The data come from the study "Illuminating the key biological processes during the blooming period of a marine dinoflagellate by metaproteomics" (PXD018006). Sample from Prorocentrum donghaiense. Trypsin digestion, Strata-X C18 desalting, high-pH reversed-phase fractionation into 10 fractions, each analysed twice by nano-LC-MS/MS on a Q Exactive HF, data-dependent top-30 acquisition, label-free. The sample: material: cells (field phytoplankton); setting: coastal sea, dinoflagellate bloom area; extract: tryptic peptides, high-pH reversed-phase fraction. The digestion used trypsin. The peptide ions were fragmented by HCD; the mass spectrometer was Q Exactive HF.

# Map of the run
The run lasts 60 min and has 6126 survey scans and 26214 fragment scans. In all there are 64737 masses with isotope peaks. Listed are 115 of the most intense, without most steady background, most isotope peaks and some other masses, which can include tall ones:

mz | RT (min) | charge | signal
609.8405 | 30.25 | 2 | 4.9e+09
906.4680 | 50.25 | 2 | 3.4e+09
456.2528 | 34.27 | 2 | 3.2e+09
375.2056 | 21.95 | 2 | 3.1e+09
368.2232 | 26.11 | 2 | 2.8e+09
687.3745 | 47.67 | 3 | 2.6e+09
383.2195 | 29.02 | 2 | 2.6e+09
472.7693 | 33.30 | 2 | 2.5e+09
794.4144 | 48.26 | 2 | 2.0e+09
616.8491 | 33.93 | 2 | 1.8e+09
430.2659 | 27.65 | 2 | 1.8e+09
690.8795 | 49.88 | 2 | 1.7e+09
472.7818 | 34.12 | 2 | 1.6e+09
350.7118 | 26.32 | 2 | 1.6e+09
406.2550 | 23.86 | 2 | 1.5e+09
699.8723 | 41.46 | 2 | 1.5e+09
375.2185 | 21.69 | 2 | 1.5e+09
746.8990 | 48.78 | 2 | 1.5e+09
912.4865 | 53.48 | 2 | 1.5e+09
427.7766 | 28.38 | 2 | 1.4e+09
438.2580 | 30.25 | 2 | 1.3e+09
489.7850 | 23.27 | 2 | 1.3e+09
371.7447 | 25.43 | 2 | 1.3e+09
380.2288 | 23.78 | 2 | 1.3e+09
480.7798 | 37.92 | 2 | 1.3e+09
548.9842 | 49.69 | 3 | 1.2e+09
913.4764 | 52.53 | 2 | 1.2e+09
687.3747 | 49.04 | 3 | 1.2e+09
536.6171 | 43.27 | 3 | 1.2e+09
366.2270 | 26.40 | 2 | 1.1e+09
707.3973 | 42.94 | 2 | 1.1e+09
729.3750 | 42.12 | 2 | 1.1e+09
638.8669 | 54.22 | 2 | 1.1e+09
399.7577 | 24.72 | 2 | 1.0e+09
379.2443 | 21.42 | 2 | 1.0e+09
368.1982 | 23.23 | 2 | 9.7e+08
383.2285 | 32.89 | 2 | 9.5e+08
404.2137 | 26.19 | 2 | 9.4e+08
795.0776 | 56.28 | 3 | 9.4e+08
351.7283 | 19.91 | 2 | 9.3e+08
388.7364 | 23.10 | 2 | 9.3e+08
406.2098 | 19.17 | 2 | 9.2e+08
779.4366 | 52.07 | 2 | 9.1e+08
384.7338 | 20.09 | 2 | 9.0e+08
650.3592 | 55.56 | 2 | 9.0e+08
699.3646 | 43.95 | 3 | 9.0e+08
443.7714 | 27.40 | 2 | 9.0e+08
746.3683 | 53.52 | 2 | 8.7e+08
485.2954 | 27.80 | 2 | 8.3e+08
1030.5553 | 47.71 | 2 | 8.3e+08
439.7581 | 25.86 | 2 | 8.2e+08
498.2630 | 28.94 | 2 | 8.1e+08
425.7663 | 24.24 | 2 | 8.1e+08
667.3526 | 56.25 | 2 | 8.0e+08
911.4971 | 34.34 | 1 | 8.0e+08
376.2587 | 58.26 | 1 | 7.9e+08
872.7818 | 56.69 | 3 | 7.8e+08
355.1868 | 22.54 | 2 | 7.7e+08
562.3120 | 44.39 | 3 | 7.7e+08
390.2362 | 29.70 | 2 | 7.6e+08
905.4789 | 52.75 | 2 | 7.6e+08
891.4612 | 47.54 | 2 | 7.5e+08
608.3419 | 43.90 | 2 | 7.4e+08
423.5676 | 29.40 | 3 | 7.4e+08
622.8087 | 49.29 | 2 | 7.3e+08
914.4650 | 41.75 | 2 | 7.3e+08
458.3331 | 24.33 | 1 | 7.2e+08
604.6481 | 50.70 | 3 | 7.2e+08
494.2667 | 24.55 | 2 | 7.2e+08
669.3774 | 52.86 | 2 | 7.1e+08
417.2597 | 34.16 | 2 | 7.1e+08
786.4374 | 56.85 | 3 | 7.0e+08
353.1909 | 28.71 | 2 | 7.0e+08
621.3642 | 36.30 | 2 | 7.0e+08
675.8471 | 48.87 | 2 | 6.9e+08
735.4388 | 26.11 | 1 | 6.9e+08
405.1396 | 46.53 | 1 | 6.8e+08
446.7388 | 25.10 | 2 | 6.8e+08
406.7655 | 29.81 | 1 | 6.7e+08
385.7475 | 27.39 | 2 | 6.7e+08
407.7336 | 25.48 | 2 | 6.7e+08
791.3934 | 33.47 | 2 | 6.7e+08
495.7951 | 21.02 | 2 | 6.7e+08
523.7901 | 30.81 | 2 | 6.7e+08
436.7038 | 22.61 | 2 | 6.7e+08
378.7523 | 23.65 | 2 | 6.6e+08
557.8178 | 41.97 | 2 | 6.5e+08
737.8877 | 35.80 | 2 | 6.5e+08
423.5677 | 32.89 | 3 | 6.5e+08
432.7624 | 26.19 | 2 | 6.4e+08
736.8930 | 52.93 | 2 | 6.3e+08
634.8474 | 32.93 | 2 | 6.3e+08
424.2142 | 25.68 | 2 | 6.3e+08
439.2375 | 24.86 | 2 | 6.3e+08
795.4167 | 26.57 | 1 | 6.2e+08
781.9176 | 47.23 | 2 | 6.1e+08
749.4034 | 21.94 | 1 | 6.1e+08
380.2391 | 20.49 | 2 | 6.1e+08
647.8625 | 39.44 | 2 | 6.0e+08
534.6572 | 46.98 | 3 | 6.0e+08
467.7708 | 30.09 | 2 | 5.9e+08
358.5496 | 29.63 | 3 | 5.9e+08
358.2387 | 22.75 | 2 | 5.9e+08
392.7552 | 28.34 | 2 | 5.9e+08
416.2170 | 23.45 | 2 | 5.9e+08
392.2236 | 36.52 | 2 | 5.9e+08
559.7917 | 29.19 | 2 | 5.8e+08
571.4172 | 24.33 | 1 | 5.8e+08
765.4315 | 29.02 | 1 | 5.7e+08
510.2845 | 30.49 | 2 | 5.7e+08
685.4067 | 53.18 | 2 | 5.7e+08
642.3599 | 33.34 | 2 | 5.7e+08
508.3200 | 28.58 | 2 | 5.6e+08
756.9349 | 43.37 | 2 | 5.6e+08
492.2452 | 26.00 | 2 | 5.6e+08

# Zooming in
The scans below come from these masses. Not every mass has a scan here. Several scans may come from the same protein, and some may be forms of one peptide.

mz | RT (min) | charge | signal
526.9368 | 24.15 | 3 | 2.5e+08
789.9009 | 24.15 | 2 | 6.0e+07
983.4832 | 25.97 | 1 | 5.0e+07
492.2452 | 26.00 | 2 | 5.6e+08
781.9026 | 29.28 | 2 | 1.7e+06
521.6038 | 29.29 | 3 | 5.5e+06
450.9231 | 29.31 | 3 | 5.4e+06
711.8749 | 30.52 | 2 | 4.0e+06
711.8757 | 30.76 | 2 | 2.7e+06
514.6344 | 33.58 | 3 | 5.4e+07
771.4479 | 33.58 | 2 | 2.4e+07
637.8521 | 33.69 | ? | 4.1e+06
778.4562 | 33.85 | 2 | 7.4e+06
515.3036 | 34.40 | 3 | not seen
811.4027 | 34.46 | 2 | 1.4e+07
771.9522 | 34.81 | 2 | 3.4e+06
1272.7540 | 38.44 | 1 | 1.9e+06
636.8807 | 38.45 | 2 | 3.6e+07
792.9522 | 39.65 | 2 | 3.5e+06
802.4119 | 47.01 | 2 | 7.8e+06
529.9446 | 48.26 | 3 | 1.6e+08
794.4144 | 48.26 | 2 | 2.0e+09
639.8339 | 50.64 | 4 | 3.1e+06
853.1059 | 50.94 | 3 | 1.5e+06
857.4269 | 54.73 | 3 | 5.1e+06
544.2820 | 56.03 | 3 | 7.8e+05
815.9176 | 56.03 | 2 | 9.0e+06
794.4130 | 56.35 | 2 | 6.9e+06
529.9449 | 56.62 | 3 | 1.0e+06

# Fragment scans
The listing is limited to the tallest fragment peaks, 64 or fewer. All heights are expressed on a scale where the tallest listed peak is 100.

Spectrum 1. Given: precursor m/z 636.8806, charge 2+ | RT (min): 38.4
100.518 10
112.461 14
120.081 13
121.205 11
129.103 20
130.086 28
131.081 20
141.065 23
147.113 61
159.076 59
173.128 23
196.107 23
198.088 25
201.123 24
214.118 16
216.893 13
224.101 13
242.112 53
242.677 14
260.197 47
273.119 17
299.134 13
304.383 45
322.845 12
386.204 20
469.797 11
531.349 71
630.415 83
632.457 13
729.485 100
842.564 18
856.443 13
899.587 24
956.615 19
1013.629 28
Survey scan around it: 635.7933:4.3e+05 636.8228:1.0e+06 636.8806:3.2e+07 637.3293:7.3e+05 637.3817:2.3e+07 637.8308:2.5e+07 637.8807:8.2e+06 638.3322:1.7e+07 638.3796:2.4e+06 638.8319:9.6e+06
First choice: GTTGGGLVVGTIIK
P(correct): 0.99
From: ribulose-bisphosphate carboxylase (rbcL, U3NHZ5, Prorocentrum donghaiense)
Annotated peaks: y7 = 729.485 | y6 = 630.415 | y5 = 531.349 | y1 = 147.113 | b2 = 159.076 | b3-H2O = 242.112 | y2 = 260.197 | y1-NH3 = 130.086 | y11 = 1013.629 | y9 = 899.587 | b2-H2O = 141.065 | y1-H2O = 129.103 | a2 = 131.081 | y10 = 956.615 | y8 = 842.564 | internal-TGGG = 273.119 | b4-H2O = 299.134 | y10-H2O(2+) = 469.797

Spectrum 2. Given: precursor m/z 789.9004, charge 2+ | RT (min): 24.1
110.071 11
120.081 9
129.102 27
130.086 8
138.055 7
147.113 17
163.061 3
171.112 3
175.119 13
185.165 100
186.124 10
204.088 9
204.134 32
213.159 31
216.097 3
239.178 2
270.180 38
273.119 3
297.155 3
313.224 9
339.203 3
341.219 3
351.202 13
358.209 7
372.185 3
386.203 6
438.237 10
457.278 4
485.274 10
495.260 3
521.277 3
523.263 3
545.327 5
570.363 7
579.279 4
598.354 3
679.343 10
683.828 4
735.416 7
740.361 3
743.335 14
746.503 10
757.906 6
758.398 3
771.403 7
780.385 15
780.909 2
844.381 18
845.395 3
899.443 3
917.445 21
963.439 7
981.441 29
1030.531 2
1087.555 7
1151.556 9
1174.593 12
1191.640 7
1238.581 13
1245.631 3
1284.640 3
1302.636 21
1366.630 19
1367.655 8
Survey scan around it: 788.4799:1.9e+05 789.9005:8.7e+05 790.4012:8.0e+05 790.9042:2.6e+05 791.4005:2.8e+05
First choice: VIGASGIHTGTM[Oxidation]SFGK
P(correct): 0.99
From: ribulose-bisphosphate carboxylase (rbcL, U3NHZ5, Prorocentrum donghaiense)
Annotated peaks: a2 = 185.165 | b3 = 270.180 | y2 = 204.134 | b2 = 213.159 | y9 = 981.441 | y1-H2O = 129.102 | y9-CH4SO = 917.445 | y14-CH4SO = 1302.636 | y14 = 1366.630 | y8 = 844.381 | y1 = 147.113 | y8-CH4SO = 780.385 | y7 = 743.335 | y12 = 1238.581 | y3 = 351.202 | imm(H) = 110.071 | y4 = 438.237 | y2-H2O = 186.124 | b6 = 485.274 | b14-H2O(2+) = 679.343 | imm(F) = 120.081 | y11 = 1151.556 | a4 = 313.224 | y1-NH3 = 130.086 | b8 = 735.416 | y11-CH4SO = 1087.555 | y9-H2O = 963.439 | a7 = 570.363 | y14(2+) = 683.828 | a6 = 457.278 | internal-GAS = 216.097 | b4 = 341.219 | internal-IG = 171.112 | internal-GASG = 273.119 | b7 = 598.354 | y15(2+) = 740.361 | parent-H2O(2+) = 780.909 | y10-CH4SO = 1030.531

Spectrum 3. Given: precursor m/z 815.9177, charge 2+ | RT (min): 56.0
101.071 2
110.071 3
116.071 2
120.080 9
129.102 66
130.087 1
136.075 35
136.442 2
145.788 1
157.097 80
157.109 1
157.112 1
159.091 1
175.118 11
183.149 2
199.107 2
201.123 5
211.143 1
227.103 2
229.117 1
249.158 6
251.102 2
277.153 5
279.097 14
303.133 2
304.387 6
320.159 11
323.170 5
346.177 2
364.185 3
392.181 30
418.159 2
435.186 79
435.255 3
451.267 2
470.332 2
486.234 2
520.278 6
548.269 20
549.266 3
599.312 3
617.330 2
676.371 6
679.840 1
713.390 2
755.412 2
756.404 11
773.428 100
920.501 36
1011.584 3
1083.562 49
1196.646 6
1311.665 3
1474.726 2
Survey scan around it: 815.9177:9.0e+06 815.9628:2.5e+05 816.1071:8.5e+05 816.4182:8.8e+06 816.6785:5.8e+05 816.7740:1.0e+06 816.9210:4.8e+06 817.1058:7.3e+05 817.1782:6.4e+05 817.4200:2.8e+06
First choice: [Carbamyl]-IYDIYFPPQYLR
P(correct): 0.90
From: ribulose-bisphosphate carboxylase (rbcL, U3NHZ5, Prorocentrum donghaiense)
Annotated peaks: y6 = 773.428 | b1 = 157.097 | b3 = 435.186 | a1 = 129.102 | y8 = 1083.562 | y7 = 920.501 | imm(Y) = 136.075 | internal-YDI = 392.181 | b4 = 548.269 | internal-YD = 279.097 | y1 = 175.118 | b2 = 320.159 | y6-NH3 = 756.404 | imm(F) = 120.080 | y5 = 676.371 | y9 = 1196.646 | a4 = 520.278 | internal-IY-CO = 249.158 | internal-PPQ = 323.170 | internal-IY = 277.153 | internal-DI-CO = 201.123 | y10 = 1311.665 | internal-PPQYL = 599.312 | y11 = 1474.726 | y3 = 451.267 | internal-PPQY = 486.234 | internal-YD-CO = 251.102 | imm(Q) = 101.071 | internal-DI = 229.117 | y1-H2O = 157.109

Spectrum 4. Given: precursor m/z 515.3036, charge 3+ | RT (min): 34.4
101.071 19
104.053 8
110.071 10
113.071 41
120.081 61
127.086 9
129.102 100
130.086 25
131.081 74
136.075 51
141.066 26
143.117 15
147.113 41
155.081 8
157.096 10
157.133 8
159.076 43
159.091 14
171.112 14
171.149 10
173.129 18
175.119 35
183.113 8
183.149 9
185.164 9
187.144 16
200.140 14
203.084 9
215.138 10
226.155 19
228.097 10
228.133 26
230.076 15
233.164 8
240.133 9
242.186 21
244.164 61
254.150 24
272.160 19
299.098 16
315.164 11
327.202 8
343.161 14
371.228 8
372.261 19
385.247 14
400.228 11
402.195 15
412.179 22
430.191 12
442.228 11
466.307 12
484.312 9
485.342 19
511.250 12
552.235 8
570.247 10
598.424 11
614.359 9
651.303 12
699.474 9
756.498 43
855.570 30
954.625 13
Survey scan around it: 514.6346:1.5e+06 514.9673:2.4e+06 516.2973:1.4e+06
First choice: GTSDGGLVVGTIIKPK with an M+2 precursor
P(correct): 0.99
From: a variant or close relative of ribulose-bisphosphate carboxylase (rbcL, U3NHZ5, Prorocentrum donghaiense)
Annotated peaks: y1-H2O = 129.102 | a2 = 131.081 | y2 = 244.164 | y7 = 756.498 | b2 = 159.076 | y1 = 147.113 | y8 = 855.570 | internal-GGL = 228.133 | b2-H2O = 141.066 | y1-NH3 = 130.086 | internal-GTI-H2O = 254.150 | y4 = 485.342 | y2-H2O = 226.155 | y3 = 372.261 | internal-GTI = 272.160 | internal-DGG = 230.076 | internal-DGGL = 343.161 | y9 = 954.625 | y5 = 598.424 | b7-H2O = 570.247 | b3-H2O = 228.097 | y6 = 699.474 | internal-GGLV = 327.202 | internal-VGTI = 371.228

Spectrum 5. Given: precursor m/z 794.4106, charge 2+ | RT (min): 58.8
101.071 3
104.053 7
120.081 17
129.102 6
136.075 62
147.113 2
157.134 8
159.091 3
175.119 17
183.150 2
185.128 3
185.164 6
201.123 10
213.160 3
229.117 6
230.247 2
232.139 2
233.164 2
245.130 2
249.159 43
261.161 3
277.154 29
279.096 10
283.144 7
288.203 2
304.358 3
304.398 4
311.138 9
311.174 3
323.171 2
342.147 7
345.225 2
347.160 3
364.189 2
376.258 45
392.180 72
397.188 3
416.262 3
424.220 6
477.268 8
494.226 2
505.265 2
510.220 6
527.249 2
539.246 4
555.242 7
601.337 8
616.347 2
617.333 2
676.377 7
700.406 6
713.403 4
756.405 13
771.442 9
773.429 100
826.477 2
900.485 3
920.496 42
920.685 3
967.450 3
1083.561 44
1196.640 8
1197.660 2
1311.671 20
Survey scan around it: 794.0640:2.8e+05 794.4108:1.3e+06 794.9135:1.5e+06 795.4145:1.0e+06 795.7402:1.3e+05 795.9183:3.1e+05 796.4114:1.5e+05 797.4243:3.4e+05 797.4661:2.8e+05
Against scan 3, this peptide measures about 43.01 Da lighter. Recurring here: scan 3's y1, y5, y6, y7, y8, y9 and y10. Shifted by that mass: scan 3's b3 to 392.180, b4 to 505.265.
First choice: IYDIYFPPQYLR
P(correct): 0.99
From: ribulose-bisphosphate carboxylase (rbcL, U3NHZ5, Prorocentrum donghaiense)
Annotated peaks: y6 = 773.429 | b3 = 392.180 | imm(Y) = 136.075 | y8 = 1083.561 | a2 = 249.159 | y7 = 920.496 | b2 = 277.154 | y10 = 1311.671 | imm(F) = 120.081 | y1 = 175.119 | y6-NH3 = 756.405 | internal-DI-CO = 201.123 | internal-YD = 279.096 | internal-YF = 311.138 | y9 = 1196.640 | a4 = 477.268 | internal-YF-CO = 283.144 | y5 = 676.377 | internal-YDIY = 555.242 | internal-DI = 229.117 | internal-IYF = 424.220 | internal-DIYF = 539.246 | imm(Q) = 101.071 | b4 = 505.265 | internal-PPQ = 323.171 | a3 = 364.189 | internal-FP = 245.130 | y2 = 288.203

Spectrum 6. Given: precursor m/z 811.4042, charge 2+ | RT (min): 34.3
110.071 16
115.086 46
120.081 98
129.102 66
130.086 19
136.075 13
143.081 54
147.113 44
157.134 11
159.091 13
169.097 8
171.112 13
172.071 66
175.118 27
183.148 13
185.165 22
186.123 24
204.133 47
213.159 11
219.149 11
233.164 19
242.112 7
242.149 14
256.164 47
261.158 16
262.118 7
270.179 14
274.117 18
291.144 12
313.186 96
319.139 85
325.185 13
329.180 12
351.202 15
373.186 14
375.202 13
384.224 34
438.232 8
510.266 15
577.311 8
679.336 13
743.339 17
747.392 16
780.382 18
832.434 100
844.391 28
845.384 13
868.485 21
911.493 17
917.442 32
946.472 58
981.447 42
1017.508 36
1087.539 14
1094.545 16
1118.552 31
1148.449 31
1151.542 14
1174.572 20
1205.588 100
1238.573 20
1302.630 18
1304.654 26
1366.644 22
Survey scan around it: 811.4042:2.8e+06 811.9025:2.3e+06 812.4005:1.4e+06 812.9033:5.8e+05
Compared with scan 2, this peptide measures about 43.01 Da heavier. Recurring here: that scan's y3, y4, y7, y8, y9, y11, y12 and y14. Moved by the same mass: that scan's b2 to 256.164, b3 to 313.186, b4 to 384.224.
First choice: [Carbamyl]-VIGASGIHTGTM[Oxidation]SFGK
P(correct): 0.90
From: ribulose-bisphosphate carboxylase (rbcL, U3NHZ5, Prorocentrum donghaiense)
Annotated peaks: imm(F) = 120.081 | b3 = 313.186 | y1-H2O = 129.102 | b1 = 143.081 | y2 = 204.133 | b2 = 256.164 | a1 = 115.086 | y1 = 147.113 | y9 = 981.447 | b4 = 384.224 | y9-CH4SO = 917.442 | y8 = 844.391 | y2-H2O = 186.123 | y14 = 1366.644 | y12 = 1238.573 | y1-NH3 = 130.086 | y8-CH4SO = 780.382 | y7 = 743.339 | y10 = 1094.545 | imm(H) = 110.071 | y3 = 351.202 | b6-H2O = 510.266 | internal-IGA = 242.149 | y11 = 1151.542 | y7-CH4SO = 679.336 | internal-IGAS = 329.180 | y4 = 438.232

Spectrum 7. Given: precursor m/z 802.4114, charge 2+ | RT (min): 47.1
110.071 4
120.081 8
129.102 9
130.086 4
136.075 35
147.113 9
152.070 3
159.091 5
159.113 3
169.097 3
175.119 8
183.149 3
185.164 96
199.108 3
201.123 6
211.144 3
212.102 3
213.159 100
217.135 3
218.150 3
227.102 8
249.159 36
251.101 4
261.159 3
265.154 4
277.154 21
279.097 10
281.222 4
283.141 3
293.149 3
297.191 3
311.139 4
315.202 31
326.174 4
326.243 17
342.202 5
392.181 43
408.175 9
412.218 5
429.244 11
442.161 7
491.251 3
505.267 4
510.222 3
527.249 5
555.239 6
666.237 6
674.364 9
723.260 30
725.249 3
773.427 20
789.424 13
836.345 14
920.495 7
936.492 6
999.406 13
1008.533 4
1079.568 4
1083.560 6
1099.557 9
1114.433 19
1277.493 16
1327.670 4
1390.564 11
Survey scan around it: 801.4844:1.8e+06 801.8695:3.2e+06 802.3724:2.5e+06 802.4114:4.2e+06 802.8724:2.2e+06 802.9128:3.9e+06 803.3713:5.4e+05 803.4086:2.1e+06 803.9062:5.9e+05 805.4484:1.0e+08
First choice: IYDIYFPP[Oxidation]QYLR
P(correct): 0.45
Other candidates: IYDIYFP[Oxidation]PQYLR [0.20]; anything else [0.35]
These differ only in where the modification sits.
From: ribulose-bisphosphate carboxylase (rbcL, U3NHZ5, Prorocentrum donghaiense), if the peptide is right
Annotated peaks (first sequence): b3 = 392.181 | a2 = 249.159 | imm(Y) = 136.075 | b2 = 277.154 | y6 = 789.424 | y8 = 1099.557 | y1 = 175.119 | imm(F) = 120.081 | y7 = 936.492 | b4 = 505.267 | y10 = 1327.670

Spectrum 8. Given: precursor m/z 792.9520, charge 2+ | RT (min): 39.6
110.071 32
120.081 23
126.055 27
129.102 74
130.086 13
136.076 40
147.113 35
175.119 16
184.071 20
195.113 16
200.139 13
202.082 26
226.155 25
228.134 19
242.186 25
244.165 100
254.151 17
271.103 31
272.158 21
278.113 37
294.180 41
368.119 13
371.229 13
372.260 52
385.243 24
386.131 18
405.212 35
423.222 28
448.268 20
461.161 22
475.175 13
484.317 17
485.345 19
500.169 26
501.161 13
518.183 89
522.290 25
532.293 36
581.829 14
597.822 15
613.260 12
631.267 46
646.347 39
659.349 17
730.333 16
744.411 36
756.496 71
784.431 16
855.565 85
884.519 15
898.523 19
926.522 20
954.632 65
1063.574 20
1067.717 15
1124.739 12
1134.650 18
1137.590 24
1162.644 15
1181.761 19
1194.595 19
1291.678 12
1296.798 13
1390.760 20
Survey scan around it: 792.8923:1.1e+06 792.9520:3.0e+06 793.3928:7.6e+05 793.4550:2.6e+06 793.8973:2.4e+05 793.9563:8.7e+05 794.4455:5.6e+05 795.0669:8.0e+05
First choice: [Carbamyl]-GTSDGGLVVGTIIKPK
P(correct): 0.80
Other candidates: anything else [0.20]
From: a variant or close relative of ribulose-bisphosphate carboxylase (rbcL, U3NHZ5, Prorocentrum donghaiense), if the peptide is right
Annotated peaks: y2 = 244.165 | b6 = 518.183 | y8 = 855.565 | y1-H2O = 129.102 | y7 = 756.496 | y9 = 954.632 | y3 = 372.260 | b7 = 631.267 | y1 = 147.113 | b3-H2O = 271.103 | b2 = 202.082 | b6-H2O = 500.169 | y2-H2O = 226.155 | internal-IK = 242.186 | internal-GTII = 385.243 | b5 = 461.161 | internal-GTI = 272.158 | b2-H2O = 184.071 | y12 = 1181.761 | y4 = 485.345 | internal-GGL = 228.134 | b4-H2O = 386.131 | internal-GTI-H2O = 254.151 | parent-NH3(2+) = 784.431 | b8 = 730.333 | y10 = 1067.717 | y1-NH3 = 130.086 | y13 = 1296.798 | internal-VGTI = 371.229 | b7-H2O = 613.260 | y11 = 1124.739

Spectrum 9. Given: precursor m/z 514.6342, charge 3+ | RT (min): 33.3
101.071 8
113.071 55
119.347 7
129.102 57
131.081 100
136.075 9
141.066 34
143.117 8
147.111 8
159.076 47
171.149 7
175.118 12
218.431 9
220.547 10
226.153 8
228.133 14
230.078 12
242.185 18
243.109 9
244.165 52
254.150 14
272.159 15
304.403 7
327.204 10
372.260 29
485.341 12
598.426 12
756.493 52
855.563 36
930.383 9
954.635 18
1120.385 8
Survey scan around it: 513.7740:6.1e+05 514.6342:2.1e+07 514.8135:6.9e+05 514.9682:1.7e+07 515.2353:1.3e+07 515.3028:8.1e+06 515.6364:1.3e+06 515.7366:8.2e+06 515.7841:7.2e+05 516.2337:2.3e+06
First choice: GTSDGGLVVGTIIKPK
P(correct): 0.99
From: a variant or close relative of ribulose-bisphosphate carboxylase (rbcL, U3NHZ5, Prorocentrum donghaiense)
Annotated peaks: a2 = 131.081 | y1-H2O = 129.102 | y2 = 244.165 | y7 = 756.493 | b2 = 159.076 | y8 = 855.563 | b2-H2O = 141.066 | y3 = 372.260 | y9 = 954.635 | internal-IK = 242.185 | internal-GTI = 272.159 | internal-GTI-H2O = 254.150 | internal-GGL = 228.133 | internal-DGG = 230.078 | y4 = 485.341 | y5 = 598.426 | internal-GGLV = 327.204 | y1 = 147.111 | y2-H2O = 226.153

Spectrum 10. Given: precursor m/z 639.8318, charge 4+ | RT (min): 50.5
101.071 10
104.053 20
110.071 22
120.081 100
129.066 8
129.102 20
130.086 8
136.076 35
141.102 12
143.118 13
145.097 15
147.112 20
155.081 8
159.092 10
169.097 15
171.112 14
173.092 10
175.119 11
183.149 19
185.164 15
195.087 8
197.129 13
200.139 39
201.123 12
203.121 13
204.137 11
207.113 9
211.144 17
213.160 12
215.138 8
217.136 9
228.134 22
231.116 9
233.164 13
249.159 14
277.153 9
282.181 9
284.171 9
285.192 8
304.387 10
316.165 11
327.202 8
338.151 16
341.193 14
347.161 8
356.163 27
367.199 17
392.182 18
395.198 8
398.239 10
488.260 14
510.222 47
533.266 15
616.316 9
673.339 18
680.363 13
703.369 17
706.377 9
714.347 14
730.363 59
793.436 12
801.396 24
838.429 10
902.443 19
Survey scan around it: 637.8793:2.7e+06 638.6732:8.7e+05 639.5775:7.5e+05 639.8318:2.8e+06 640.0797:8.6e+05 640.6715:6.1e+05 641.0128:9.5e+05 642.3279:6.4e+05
First choice: LPAFFEN[Deamidated]LGHSNVILTAGGGAFGHK with an M+1 precursor
P(correct): 0.50
Other candidates: LPAFFENLGHSN[Deamidated]VILTAGGGAFGHK with an M+1 precursor [0.35]
From: ribulose-bisphosphate carboxylase (rbcL, U3NHZ5, Prorocentrum donghaiense)
Annotated peaks (first sequence): imm(F) = 120.081 | y8 = 730.363 | y9 = 801.396 | imm(H) = 110.071 | y1-H2O = 129.102 | y1 = 147.112 | y10 = 902.443 | a2 = 183.149 | y7 = 673.339 | b2 = 211.144 | y4 = 488.260 | b13(2+) = 714.347 | y3 = 341.193 | internal-PAF = 316.165 | y2 = 284.171 | y6 = 616.316 | b3 = 282.181 | internal-NVI = 327.202 | y1-NH3 = 130.086

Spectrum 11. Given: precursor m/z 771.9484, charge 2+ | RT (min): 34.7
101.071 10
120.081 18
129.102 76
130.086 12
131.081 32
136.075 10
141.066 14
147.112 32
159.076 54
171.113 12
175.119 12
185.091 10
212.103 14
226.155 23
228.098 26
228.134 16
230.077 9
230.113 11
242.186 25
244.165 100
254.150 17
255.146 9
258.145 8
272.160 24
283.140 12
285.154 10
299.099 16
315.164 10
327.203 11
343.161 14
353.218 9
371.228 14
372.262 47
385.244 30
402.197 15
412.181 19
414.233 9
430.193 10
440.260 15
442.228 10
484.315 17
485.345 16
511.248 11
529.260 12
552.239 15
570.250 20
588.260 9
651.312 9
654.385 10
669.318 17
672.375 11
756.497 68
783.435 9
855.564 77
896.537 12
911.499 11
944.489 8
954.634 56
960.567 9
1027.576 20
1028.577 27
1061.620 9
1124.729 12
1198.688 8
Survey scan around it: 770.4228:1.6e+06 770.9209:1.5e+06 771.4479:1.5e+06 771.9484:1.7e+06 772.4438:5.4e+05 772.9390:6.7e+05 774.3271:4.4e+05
First choice: GTSDGGLVVGTIIKPK with an M+1 precursor
P(correct): 0.99
From: a variant or close relative of ribulose-bisphosphate carboxylase (rbcL, U3NHZ5, Prorocentrum donghaiense)
Annotated peaks: y2 = 244.165 | y8 = 855.564 | y1-H2O = 129.102 | y7 = 756.497 | y9 = 954.634 | b2 = 159.076 | y3 = 372.262 | y1 = 147.112 | a2 = 131.081 | internal-GTII = 385.244 | b3-H2O = 228.098 | internal-IK = 242.186 | internal-GTI = 272.160 | y2-H2O = 226.155 | b7-H2O = 570.250 | b8-H2O = 669.318 | internal-GTI-H2O = 254.150 | internal-GGL = 228.134 | y4 = 485.345 | internal-VGTI = 371.228 | b2-H2O = 141.066 | internal-DGGL = 343.161 | y11 = 1124.729 | y1-NH3 = 130.086 | internal-GL = 171.113 | internal-GGLV = 327.203 | internal-DGG = 230.077 | b7 = 588.260 | internal-VGT = 258.145

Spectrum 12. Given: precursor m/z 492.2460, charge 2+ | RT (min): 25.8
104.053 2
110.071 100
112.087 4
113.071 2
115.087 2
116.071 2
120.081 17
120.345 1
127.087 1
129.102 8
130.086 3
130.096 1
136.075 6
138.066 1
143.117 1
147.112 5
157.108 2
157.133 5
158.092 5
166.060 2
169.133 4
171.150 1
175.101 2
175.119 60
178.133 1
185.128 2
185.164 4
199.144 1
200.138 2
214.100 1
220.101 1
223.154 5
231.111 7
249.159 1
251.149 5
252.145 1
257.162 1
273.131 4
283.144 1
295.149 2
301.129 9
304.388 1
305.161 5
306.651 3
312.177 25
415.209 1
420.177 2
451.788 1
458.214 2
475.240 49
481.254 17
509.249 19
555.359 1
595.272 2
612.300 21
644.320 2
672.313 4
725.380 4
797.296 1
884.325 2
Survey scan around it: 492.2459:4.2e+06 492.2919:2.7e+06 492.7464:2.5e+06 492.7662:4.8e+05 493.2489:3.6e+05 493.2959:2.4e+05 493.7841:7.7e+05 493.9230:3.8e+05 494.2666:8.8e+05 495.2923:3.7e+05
First choice: [Gln->pyro-Glu]-QFLHYHR
P(correct): 0.98
From: ribulose-bisphosphate carboxylase (rbcL, U3NHZ5, Prorocentrum donghaiense)
Annotated peaks: imm(H) = 110.071 | y1 = 175.119 | y3 = 475.240 | y2 = 312.177 | y4 = 612.300 | b4 = 509.249 | imm(F) = 120.081 | a4 = 481.254 | internal-HY = 301.129 | a2 = 231.111 | imm(Y) = 136.075 | internal-LH-CO = 223.154 | y1-NH3 = 158.092 | internal-LH = 251.149 | imm(R-NH3) = 112.087 | y5 = 725.380 | b5 = 672.313 | internal-HY-CO = 273.131 | y4(2+) = 306.651 | a5 = 644.320 | y2-NH3 = 295.149 | y1-H2O = 157.108 | y4-NH3 = 595.272 | y3-NH3 = 458.214

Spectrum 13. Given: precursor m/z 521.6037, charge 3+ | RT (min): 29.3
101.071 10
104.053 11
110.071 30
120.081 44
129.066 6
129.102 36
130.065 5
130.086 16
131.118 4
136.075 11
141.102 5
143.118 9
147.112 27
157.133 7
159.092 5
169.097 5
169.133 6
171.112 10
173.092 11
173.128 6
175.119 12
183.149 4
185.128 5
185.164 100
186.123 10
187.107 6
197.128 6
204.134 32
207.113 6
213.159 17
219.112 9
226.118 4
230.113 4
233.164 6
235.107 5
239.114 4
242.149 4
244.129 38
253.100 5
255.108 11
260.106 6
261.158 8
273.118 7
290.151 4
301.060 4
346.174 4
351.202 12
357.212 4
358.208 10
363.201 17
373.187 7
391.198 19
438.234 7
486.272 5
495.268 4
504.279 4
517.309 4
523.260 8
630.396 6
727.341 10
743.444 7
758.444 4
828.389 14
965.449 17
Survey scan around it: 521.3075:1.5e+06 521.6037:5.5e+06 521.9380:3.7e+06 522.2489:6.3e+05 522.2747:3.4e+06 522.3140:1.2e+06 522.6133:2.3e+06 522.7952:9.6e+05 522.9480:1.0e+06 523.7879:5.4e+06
Relative to scan 2, the neutral mass is about 16.00 Da lighter. Shared peaks include that scan's b2, y1, y2, y3 and y4. Shifted by that mass: that scan's y7 to 727.341, y8 to 828.389, y9 to 965.449.
First choice: VIGASGIHTGTMSFGK
P(correct): 0.99
From: ribulose-bisphosphate carboxylase (rbcL, U3NHZ5, Prorocentrum donghaiense)
Annotated peaks: a2 = 185.164 | imm(F) = 120.081 | y1-H2O = 129.102 | y2 = 204.134 | imm(H) = 110.071 | y1 = 147.112 | y9 = 965.449 | b2 = 213.159 | y1-NH3 = 130.086 | y8 = 828.389 | y3 = 351.202 | imm(M) = 104.053 | y7 = 727.341 | y2-H2O = 186.123 | internal-GA-CO = 101.071 | internal-IG = 171.112 | internal-IG-CO = 143.118 | internal-GASG = 273.118 | y4 = 438.234 | internal-SF-CO = 207.113 | y2-NH3 = 187.107 | internal-GA = 129.066 | internal-SF = 235.107 | internal-IGA = 242.149 | internal-HT = 239.114

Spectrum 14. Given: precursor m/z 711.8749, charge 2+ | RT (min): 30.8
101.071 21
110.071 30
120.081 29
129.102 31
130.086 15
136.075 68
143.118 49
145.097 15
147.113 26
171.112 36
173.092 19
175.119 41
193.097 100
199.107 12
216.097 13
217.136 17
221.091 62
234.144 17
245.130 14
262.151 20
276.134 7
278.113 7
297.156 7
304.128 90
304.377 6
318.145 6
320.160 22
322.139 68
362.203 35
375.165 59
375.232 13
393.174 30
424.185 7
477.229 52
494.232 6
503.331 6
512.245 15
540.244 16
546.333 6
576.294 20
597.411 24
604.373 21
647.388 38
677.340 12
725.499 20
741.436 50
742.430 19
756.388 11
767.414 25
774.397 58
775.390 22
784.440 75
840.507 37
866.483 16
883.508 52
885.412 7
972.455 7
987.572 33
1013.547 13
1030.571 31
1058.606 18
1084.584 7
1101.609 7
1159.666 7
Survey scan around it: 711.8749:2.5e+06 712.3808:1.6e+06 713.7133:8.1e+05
First choice: GYTAFVHTK[Carbamyl]LSR
P(correct): 0.90
From: ribulose-bisphosphate carboxylase (rbcL, U3NHZ5, Prorocentrum donghaiense)
Annotated peaks: a2 = 193.097 | b3-H2O = 304.128 | y6 = 784.440 | imm(Y) = 136.075 | b3 = 322.139 | b2 = 221.091 | b4-H2O = 375.165 | y7 = 883.508 | y1 = 175.119 | y5 = 647.388 | y8 = 1030.571 | b4 = 393.174 | imm(H) = 110.071 | imm(F) = 120.081 | y6-NH3 = 767.414 | internal-TAF = 320.160 | y2 = 262.151 | internal-TA = 173.092 | y7-NH3 = 866.483 | b5 = 540.244 | a5 = 512.245 | internal-TA-CO = 145.097 | y8-NH3 = 1013.547 | y3 = 375.232 | y9 = 1101.609 | y9-NH3 = 1084.584 | y4 = 546.333

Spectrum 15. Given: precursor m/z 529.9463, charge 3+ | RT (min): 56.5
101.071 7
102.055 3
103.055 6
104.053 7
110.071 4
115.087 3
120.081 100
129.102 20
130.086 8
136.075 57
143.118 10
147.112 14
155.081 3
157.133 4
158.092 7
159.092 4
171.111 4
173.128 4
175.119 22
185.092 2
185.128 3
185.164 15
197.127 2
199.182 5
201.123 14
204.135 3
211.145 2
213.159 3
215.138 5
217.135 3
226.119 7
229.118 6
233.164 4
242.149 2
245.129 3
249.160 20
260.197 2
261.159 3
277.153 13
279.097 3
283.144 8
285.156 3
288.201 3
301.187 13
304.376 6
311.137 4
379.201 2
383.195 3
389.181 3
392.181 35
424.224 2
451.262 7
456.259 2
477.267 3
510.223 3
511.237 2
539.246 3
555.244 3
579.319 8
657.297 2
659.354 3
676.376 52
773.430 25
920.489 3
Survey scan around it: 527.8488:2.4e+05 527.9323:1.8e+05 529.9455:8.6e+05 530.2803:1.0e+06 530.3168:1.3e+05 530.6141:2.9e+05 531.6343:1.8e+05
Same neutral mass as scan 5, at another charge, but 2 min earlier. Recurring here: scan 5's b2, b3, y1, y2, y5, y6 and y7.
First choice: IYDIYFPPQYLR
P(correct): 0.99
From: ribulose-bisphosphate carboxylase (rbcL, U3NHZ5, Prorocentrum donghaiense)
Annotated peaks: imm(F) = 120.081 | imm(Y) = 136.075 | y5 = 676.376 | b3 = 392.181 | y6 = 773.430 | y1 = 175.119 | a2 = 249.160 | internal-DI-CO = 201.123 | b2 = 277.153 | internal-YF-CO = 283.144 | y4 = 579.319 | internal-PQ = 226.119 | y3 = 451.262 | y1-NH3 = 158.092 | imm(Q) = 101.071 | internal-DI = 229.118 | internal-YF = 311.137 | y5-NH3 = 659.354 | internal-PQY = 389.181 | internal-YDIY = 555.244 | internal-YD = 279.097 | internal-DIYF = 539.246 | y2 = 288.201 | internal-FP = 245.129 | y7 = 920.489 | internal-IYF = 424.224

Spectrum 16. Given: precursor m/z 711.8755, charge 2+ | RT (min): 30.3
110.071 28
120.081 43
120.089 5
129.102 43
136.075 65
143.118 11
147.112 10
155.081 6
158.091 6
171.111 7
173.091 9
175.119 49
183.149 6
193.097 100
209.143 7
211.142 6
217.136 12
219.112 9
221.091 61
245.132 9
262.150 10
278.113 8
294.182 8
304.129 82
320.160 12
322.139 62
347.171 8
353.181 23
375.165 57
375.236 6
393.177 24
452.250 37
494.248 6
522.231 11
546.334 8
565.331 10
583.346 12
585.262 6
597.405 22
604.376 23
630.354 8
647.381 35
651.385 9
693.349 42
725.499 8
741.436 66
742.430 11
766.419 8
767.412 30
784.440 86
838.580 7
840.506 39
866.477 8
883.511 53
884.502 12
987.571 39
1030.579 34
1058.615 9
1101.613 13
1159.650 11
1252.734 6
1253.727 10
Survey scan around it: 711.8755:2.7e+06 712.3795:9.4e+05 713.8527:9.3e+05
The same precursor as scan 14. Recurring here: that scan's y2, y3, y4, y5, y6, y7, y8 and y9.
First choice: GYTAFVHTK[Carbamyl]LSR
P(correct): 0.90
From: ribulose-bisphosphate carboxylase (rbcL, U3NHZ5, Prorocentrum donghaiense)
Annotated peaks: a2 = 193.097 | y6 = 784.440 | b3-H2O = 304.129 | imm(Y) = 136.075 | b3 = 322.139 | b2 = 221.091 | b4-H2O = 375.165 | y7 = 883.511 | y1 = 175.119 | imm(F) = 120.081 | y5 = 647.381 | y8 = 1030.579 | y6-NH3 = 767.412 | imm(H) = 110.071 | b4 = 393.177 | y9 = 1101.613 | internal-TAF = 320.160 | b5-H2O = 522.231 | y2 = 262.150 | internal-TA = 173.091 | internal-AF = 219.112 | y5-NH3 = 630.354 | y7-NH3 = 866.477 | y4 = 546.334 | y3 = 375.236 | internal-TA-H2O = 155.081 | y1-NH3 = 158.091

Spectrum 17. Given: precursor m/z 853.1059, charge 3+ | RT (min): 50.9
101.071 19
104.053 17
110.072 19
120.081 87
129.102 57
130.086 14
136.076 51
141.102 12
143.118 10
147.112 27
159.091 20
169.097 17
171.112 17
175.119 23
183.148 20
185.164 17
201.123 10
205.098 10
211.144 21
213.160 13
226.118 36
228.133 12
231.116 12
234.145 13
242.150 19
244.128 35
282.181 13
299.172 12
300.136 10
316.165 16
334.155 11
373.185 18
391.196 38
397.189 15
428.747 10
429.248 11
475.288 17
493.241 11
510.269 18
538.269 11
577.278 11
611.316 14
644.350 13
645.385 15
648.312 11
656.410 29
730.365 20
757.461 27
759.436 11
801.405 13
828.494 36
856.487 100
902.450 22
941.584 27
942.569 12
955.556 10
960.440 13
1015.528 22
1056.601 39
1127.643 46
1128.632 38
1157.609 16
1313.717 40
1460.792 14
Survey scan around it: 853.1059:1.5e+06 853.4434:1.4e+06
First choice: LPAFFEN[Deamidated]LGHSNVILTAGGGAFGHK with an M+2 precursor
P(correct): 0.40
Other candidates: LPAFFENLGHSN[Deamidated]VILTAGGGAFGHK with an M+2 precursor [0.40]; anything else [0.20]
From: ribulose-bisphosphate carboxylase (rbcL, U3NHZ5, Prorocentrum donghaiense)
Annotated peaks (first sequence): imm(F) = 120.081 | y1-H2O = 129.102 | y12 = 1128.632 | y1 = 147.112 | y10 = 902.450 | y11 = 1015.528 | b2 = 211.144 | a2 = 183.148 | y8 = 730.365 | imm(H) = 110.072 | internal-PAF = 316.165 | y1-NH3 = 130.086 | y9 = 801.405 | b3 = 282.181 | b4 = 429.248

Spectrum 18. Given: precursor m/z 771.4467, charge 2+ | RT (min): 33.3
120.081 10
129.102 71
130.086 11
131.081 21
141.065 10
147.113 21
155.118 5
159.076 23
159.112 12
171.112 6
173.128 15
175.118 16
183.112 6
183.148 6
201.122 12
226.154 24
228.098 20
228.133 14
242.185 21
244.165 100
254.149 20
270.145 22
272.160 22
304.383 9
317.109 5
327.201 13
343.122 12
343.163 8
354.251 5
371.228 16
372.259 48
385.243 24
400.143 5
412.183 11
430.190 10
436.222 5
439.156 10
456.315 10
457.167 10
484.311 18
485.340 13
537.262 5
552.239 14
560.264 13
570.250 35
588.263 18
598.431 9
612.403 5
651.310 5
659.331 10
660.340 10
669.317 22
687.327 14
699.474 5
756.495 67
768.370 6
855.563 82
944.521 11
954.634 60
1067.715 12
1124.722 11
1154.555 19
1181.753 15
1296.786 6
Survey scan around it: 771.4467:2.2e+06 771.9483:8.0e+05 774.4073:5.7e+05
The same neutral mass as scan 9, at another charge and at about the same time. Recurring here: that scan's y1, y2, y3, y4, y5, y7, y8 and y9.
First choice: GTSDGGLVVGTIIKPK
P(correct): 0.99
From: a variant or close relative of ribulose-bisphosphate carboxylase (rbcL, U3NHZ5, Prorocentrum donghaiense)
Annotated peaks: y2 = 244.165 | y8 = 855.563 | y1-H2O = 129.102 | y7 = 756.495 | y9 = 954.634 | y3 = 372.259 | b7-H2O = 570.250 | internal-GTII = 385.243 | y2-H2O = 226.154 | b2 = 159.076 | b8-H2O = 669.317 | internal-GTI = 272.160 | y1 = 147.113 | a2 = 131.081 | internal-IK = 242.185 | b3-H2O = 228.098 | internal-GTI-H2O = 254.149 | b7 = 588.263 | internal-VGTI = 371.228 | y12 = 1181.753 | b8 = 687.327 | internal-GGL = 228.133 | internal-GGLV = 327.201 | y4 = 485.340 | a7 = 560.264 | b4-H2O = 343.122 | y10 = 1067.715 | y1-NH3 = 130.086 | a8 = 659.331 | internal-TIIK = 456.315 | b2-H2O = 141.065 | b6-H2O = 457.167 | y5 = 598.431 | internal-GL = 171.112 | y13 = 1296.786 | b5-H2O = 400.143 | internal-SDGG = 317.109 | y3-H2O = 354.251 | y6 = 699.474

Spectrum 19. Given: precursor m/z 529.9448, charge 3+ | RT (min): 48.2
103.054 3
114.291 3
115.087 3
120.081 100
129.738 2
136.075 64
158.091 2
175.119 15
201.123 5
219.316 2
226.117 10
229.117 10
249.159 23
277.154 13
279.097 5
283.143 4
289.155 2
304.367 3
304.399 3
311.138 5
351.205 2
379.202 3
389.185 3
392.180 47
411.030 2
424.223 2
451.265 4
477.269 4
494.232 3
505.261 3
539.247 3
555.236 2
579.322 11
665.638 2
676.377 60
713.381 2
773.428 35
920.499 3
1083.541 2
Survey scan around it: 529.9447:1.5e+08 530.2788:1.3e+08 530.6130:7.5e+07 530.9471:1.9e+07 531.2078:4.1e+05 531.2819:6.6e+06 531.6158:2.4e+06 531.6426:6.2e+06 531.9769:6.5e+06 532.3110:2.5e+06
Same precursor as scan 15, but 8 min earlier. Recurring here: that scan's b2, b3, y1, y3, y4, y5, y6 and y7.
First choice: IYDIYFPPQYLR
P(correct): 0.99
From: ribulose-bisphosphate carboxylase (rbcL, U3NHZ5, Prorocentrum donghaiense)
Annotated peaks: imm(F) = 120.081 | imm(Y) = 136.075 | y5 = 676.377 | b3 = 392.180 | y6 = 773.428 | a2 = 249.159 | y1 = 175.119 | b2 = 277.154 | y4 = 579.322 | internal-DI = 229.117 | internal-PQ = 226.117 | internal-DI-CO = 201.123 | internal-YD = 279.097 | internal-YF = 311.138 | internal-YF-CO = 283.143 | y3 = 451.265 | a4 = 477.269 | y7 = 920.499 | internal-DIYF = 539.247 | b4 = 505.261 | internal-IYF = 424.223 | y1-NH3 = 158.091

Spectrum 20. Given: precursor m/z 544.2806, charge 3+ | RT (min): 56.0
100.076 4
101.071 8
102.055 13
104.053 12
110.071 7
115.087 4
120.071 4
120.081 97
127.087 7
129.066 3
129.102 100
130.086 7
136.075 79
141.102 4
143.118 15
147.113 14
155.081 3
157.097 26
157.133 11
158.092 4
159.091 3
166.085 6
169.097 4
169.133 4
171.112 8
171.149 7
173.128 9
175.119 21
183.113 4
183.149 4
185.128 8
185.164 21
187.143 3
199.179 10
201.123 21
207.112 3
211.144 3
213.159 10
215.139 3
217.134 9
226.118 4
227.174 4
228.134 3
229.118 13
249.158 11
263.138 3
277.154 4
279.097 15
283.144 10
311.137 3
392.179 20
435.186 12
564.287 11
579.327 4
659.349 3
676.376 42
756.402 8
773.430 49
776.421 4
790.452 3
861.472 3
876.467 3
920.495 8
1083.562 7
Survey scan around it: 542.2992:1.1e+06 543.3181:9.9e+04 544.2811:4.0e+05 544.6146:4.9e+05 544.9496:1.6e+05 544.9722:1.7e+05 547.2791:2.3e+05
The same neutral mass as scan 3, in a different charge state and at about the same time. The peaks in common include scan 3's b1, b3, y1, y5, y6, y7 and y8.
First choice: [Carbamyl]-IYDIYFPPQYLR
P(correct): 0.75
Other candidates: anything else [0.25]
From: ribulose-bisphosphate carboxylase (rbcL, U3NHZ5, Prorocentrum donghaiense), if the peptide is right
Annotated peaks: a1 = 129.102 | imm(F) = 120.081 | imm(Y) = 136.075 | y6 = 773.430 | y5 = 676.376 | b1 = 157.097 | internal-DI-CO = 201.123 | y1 = 175.119 | internal-YDI = 392.179 | internal-YD = 279.097 | internal-DI = 229.118 | b3 = 435.186 | internal-IY-CO = 249.158 | internal-YF-CO = 283.144 | imm(Q) = 101.071 | y6-NH3 = 756.402 | y7 = 920.495 | y8 = 1083.562 | internal-IY = 277.154 | y4 = 579.327 | internal-PQ = 226.118 | y1-NH3 = 158.092 | internal-YF = 311.137 | y5-NH3 = 659.349

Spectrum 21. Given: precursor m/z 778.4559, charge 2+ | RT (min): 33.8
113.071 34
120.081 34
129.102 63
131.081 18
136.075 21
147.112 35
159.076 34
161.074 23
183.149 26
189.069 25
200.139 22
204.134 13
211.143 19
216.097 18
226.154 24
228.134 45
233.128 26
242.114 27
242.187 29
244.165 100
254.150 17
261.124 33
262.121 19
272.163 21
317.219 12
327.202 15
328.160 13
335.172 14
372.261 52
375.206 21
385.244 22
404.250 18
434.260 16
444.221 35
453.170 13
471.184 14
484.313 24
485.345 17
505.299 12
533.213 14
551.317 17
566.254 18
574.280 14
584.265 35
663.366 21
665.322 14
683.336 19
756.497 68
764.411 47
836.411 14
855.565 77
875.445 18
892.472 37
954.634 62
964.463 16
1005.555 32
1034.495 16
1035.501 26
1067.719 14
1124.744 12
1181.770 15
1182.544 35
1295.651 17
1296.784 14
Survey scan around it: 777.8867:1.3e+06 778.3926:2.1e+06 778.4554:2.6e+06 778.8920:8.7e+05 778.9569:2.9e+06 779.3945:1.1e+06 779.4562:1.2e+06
First choice: no peptide assigned

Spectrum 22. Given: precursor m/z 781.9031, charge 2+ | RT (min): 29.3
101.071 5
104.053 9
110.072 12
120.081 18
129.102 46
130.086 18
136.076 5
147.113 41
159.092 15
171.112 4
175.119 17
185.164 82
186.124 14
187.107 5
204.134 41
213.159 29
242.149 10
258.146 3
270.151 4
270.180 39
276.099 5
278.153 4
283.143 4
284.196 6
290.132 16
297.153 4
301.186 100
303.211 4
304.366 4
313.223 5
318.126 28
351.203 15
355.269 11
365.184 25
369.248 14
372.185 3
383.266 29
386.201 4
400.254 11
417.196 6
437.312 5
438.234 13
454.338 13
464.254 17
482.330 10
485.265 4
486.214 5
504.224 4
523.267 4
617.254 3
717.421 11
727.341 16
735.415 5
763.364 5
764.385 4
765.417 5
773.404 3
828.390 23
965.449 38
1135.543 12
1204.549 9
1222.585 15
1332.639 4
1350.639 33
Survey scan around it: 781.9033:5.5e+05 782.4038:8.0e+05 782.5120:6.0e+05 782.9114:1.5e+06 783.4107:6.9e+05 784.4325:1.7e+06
The same neutral mass as scan 13, at another charge and at about the same time. The peaks in common include that scan's b2, y1, y2, y3, y4, y7, y8 and y9.
First choice: VIGASGIHTGTMSFGK
P(correct): 0.99
From: ribulose-bisphosphate carboxylase (rbcL, U3NHZ5, Prorocentrum donghaiense)
Annotated peaks: a2 = 185.164 | y1-H2O = 129.102 | y1 = 147.113 | y2 = 204.134 | b3 = 270.180 | y9 = 965.449 | y14 = 1350.639 | b2 = 213.159 | y8 = 828.390 | imm(F) = 120.081 | y1-NH3 = 130.086 | y7 = 727.341 | y3 = 351.203 | y12 = 1222.585 | y2-H2O = 186.124 | y4 = 438.234 | imm(H) = 110.072 | y11 = 1135.543 | internal-IGA = 242.149 | imm(M) = 104.053 | b8 = 735.415 | y2-NH3 = 187.107 | internal-IG = 171.112 | y14-H2O = 1332.639 | internal-SGI = 258.146

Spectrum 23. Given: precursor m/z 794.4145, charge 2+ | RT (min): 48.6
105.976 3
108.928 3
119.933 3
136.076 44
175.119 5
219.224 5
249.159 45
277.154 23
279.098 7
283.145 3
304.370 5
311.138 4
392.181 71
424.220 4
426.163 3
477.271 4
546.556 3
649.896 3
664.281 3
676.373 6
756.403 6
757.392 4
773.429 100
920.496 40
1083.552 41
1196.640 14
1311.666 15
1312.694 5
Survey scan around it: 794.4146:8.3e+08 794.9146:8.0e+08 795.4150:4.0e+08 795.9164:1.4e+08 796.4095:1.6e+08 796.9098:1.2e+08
Same neutral mass as scan 19, in a different charge state and at about the same time. The peaks in common include that scan's b2, b3, y1, y5, y6 and y7.
First choice: IYDIYFPPQYLR
P(correct): 0.99
From: ribulose-bisphosphate carboxylase (rbcL, U3NHZ5, Prorocentrum donghaiense)
Annotated peaks: y6 = 773.429 | b3 = 392.181 | a2 = 249.159 | imm(Y) = 136.076 | y8 = 1083.552 | y7 = 920.496 | b2 = 277.154 | y10 = 1311.666 | y9 = 1196.640 | internal-YD = 279.098 | y6-NH3 = 756.403 | y5 = 676.373 | y1 = 175.119 | internal-YF = 311.138 | internal-IYF = 424.220 | internal-YF-CO = 283.145

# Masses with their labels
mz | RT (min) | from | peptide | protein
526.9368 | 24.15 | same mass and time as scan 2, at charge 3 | VIGASGIHTGTM[Oxidation]SFGK | rbcL
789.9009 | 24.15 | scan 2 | VIGASGIHTGTM[Oxidation]SFGK | rbcL
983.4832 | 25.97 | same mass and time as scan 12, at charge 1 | [Gln->pyro-Glu]-QFLHYHR | rbcL
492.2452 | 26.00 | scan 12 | [Gln->pyro-Glu]-QFLHYHR | rbcL
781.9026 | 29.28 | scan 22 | VIGASGIHTGTMSFGK | rbcL
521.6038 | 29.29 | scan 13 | VIGASGIHTGTMSFGK | rbcL
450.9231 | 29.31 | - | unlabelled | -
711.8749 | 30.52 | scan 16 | GYTAFVHTK[Carbamyl]LSR | rbcL
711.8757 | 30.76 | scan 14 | GYTAFVHTK[Carbamyl]LSR | rbcL
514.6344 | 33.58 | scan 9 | GTSDGGLVVGTIIKPK | a variant or close relative of rbcL
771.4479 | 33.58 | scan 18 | GTSDGGLVVGTIIKPK | a variant or close relative of rbcL
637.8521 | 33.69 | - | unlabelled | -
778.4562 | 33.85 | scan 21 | unlabelled | -
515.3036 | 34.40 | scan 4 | GTSDGGLVVGTIIKPK with an M+2 precursor | a variant or close relative of rbcL
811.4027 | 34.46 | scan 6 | [Carbamyl]-VIGASGIHTGTM[Oxidation]SFGK | rbcL
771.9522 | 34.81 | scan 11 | GTSDGGLVVGTIIKPK with an M+1 precursor | a variant or close relative of rbcL
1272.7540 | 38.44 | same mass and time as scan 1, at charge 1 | GTTGGGLVVGTIIK | rbcL
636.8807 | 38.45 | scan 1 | GTTGGGLVVGTIIK | rbcL
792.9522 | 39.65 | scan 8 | [Carbamyl]-GTSDGGLVVGTIIKPK (uncertain) | a variant or close relative of rbcL, if the peptide is right
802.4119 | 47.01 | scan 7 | IYDIYFPP[Oxidation]QYLR (only a guess) | rbcL, if the peptide is right
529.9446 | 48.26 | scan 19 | IYDIYFPPQYLR | rbcL
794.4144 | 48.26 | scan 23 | IYDIYFPPQYLR | rbcL
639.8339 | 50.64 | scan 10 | LPAFFEN[Deamidated]LGHSNVILTAGGGAFGHK with an M+1 precursor (uncertain) | rbcL
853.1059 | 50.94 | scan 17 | LPAFFEN[Deamidated]LGHSNVILTAGGGAFGHK with an M+2 precursor (uncertain) | rbcL
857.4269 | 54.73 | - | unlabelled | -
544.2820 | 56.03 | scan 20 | [Carbamyl]-IYDIYFPPQYLR (uncertain) | rbcL, if the peptide is right
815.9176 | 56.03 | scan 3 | [Carbamyl]-IYDIYFPPQYLR | rbcL
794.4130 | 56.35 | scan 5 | IYDIYFPPQYLR | rbcL
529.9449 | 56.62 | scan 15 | IYDIYFPPQYLR | rbcL

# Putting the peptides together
- Scans 1, 2, 3, 4, 5, 6, 9, 10, 11, 12, 13, 14, 15, 16, 17, 18, 19, 22 and 23: 7 peptides of ribulose-bisphosphate carboxylase (rbcL, U3NHZ5, Prorocentrum donghaiense) or of its close relatives. Scans 7, 8 and 20 may belong here too.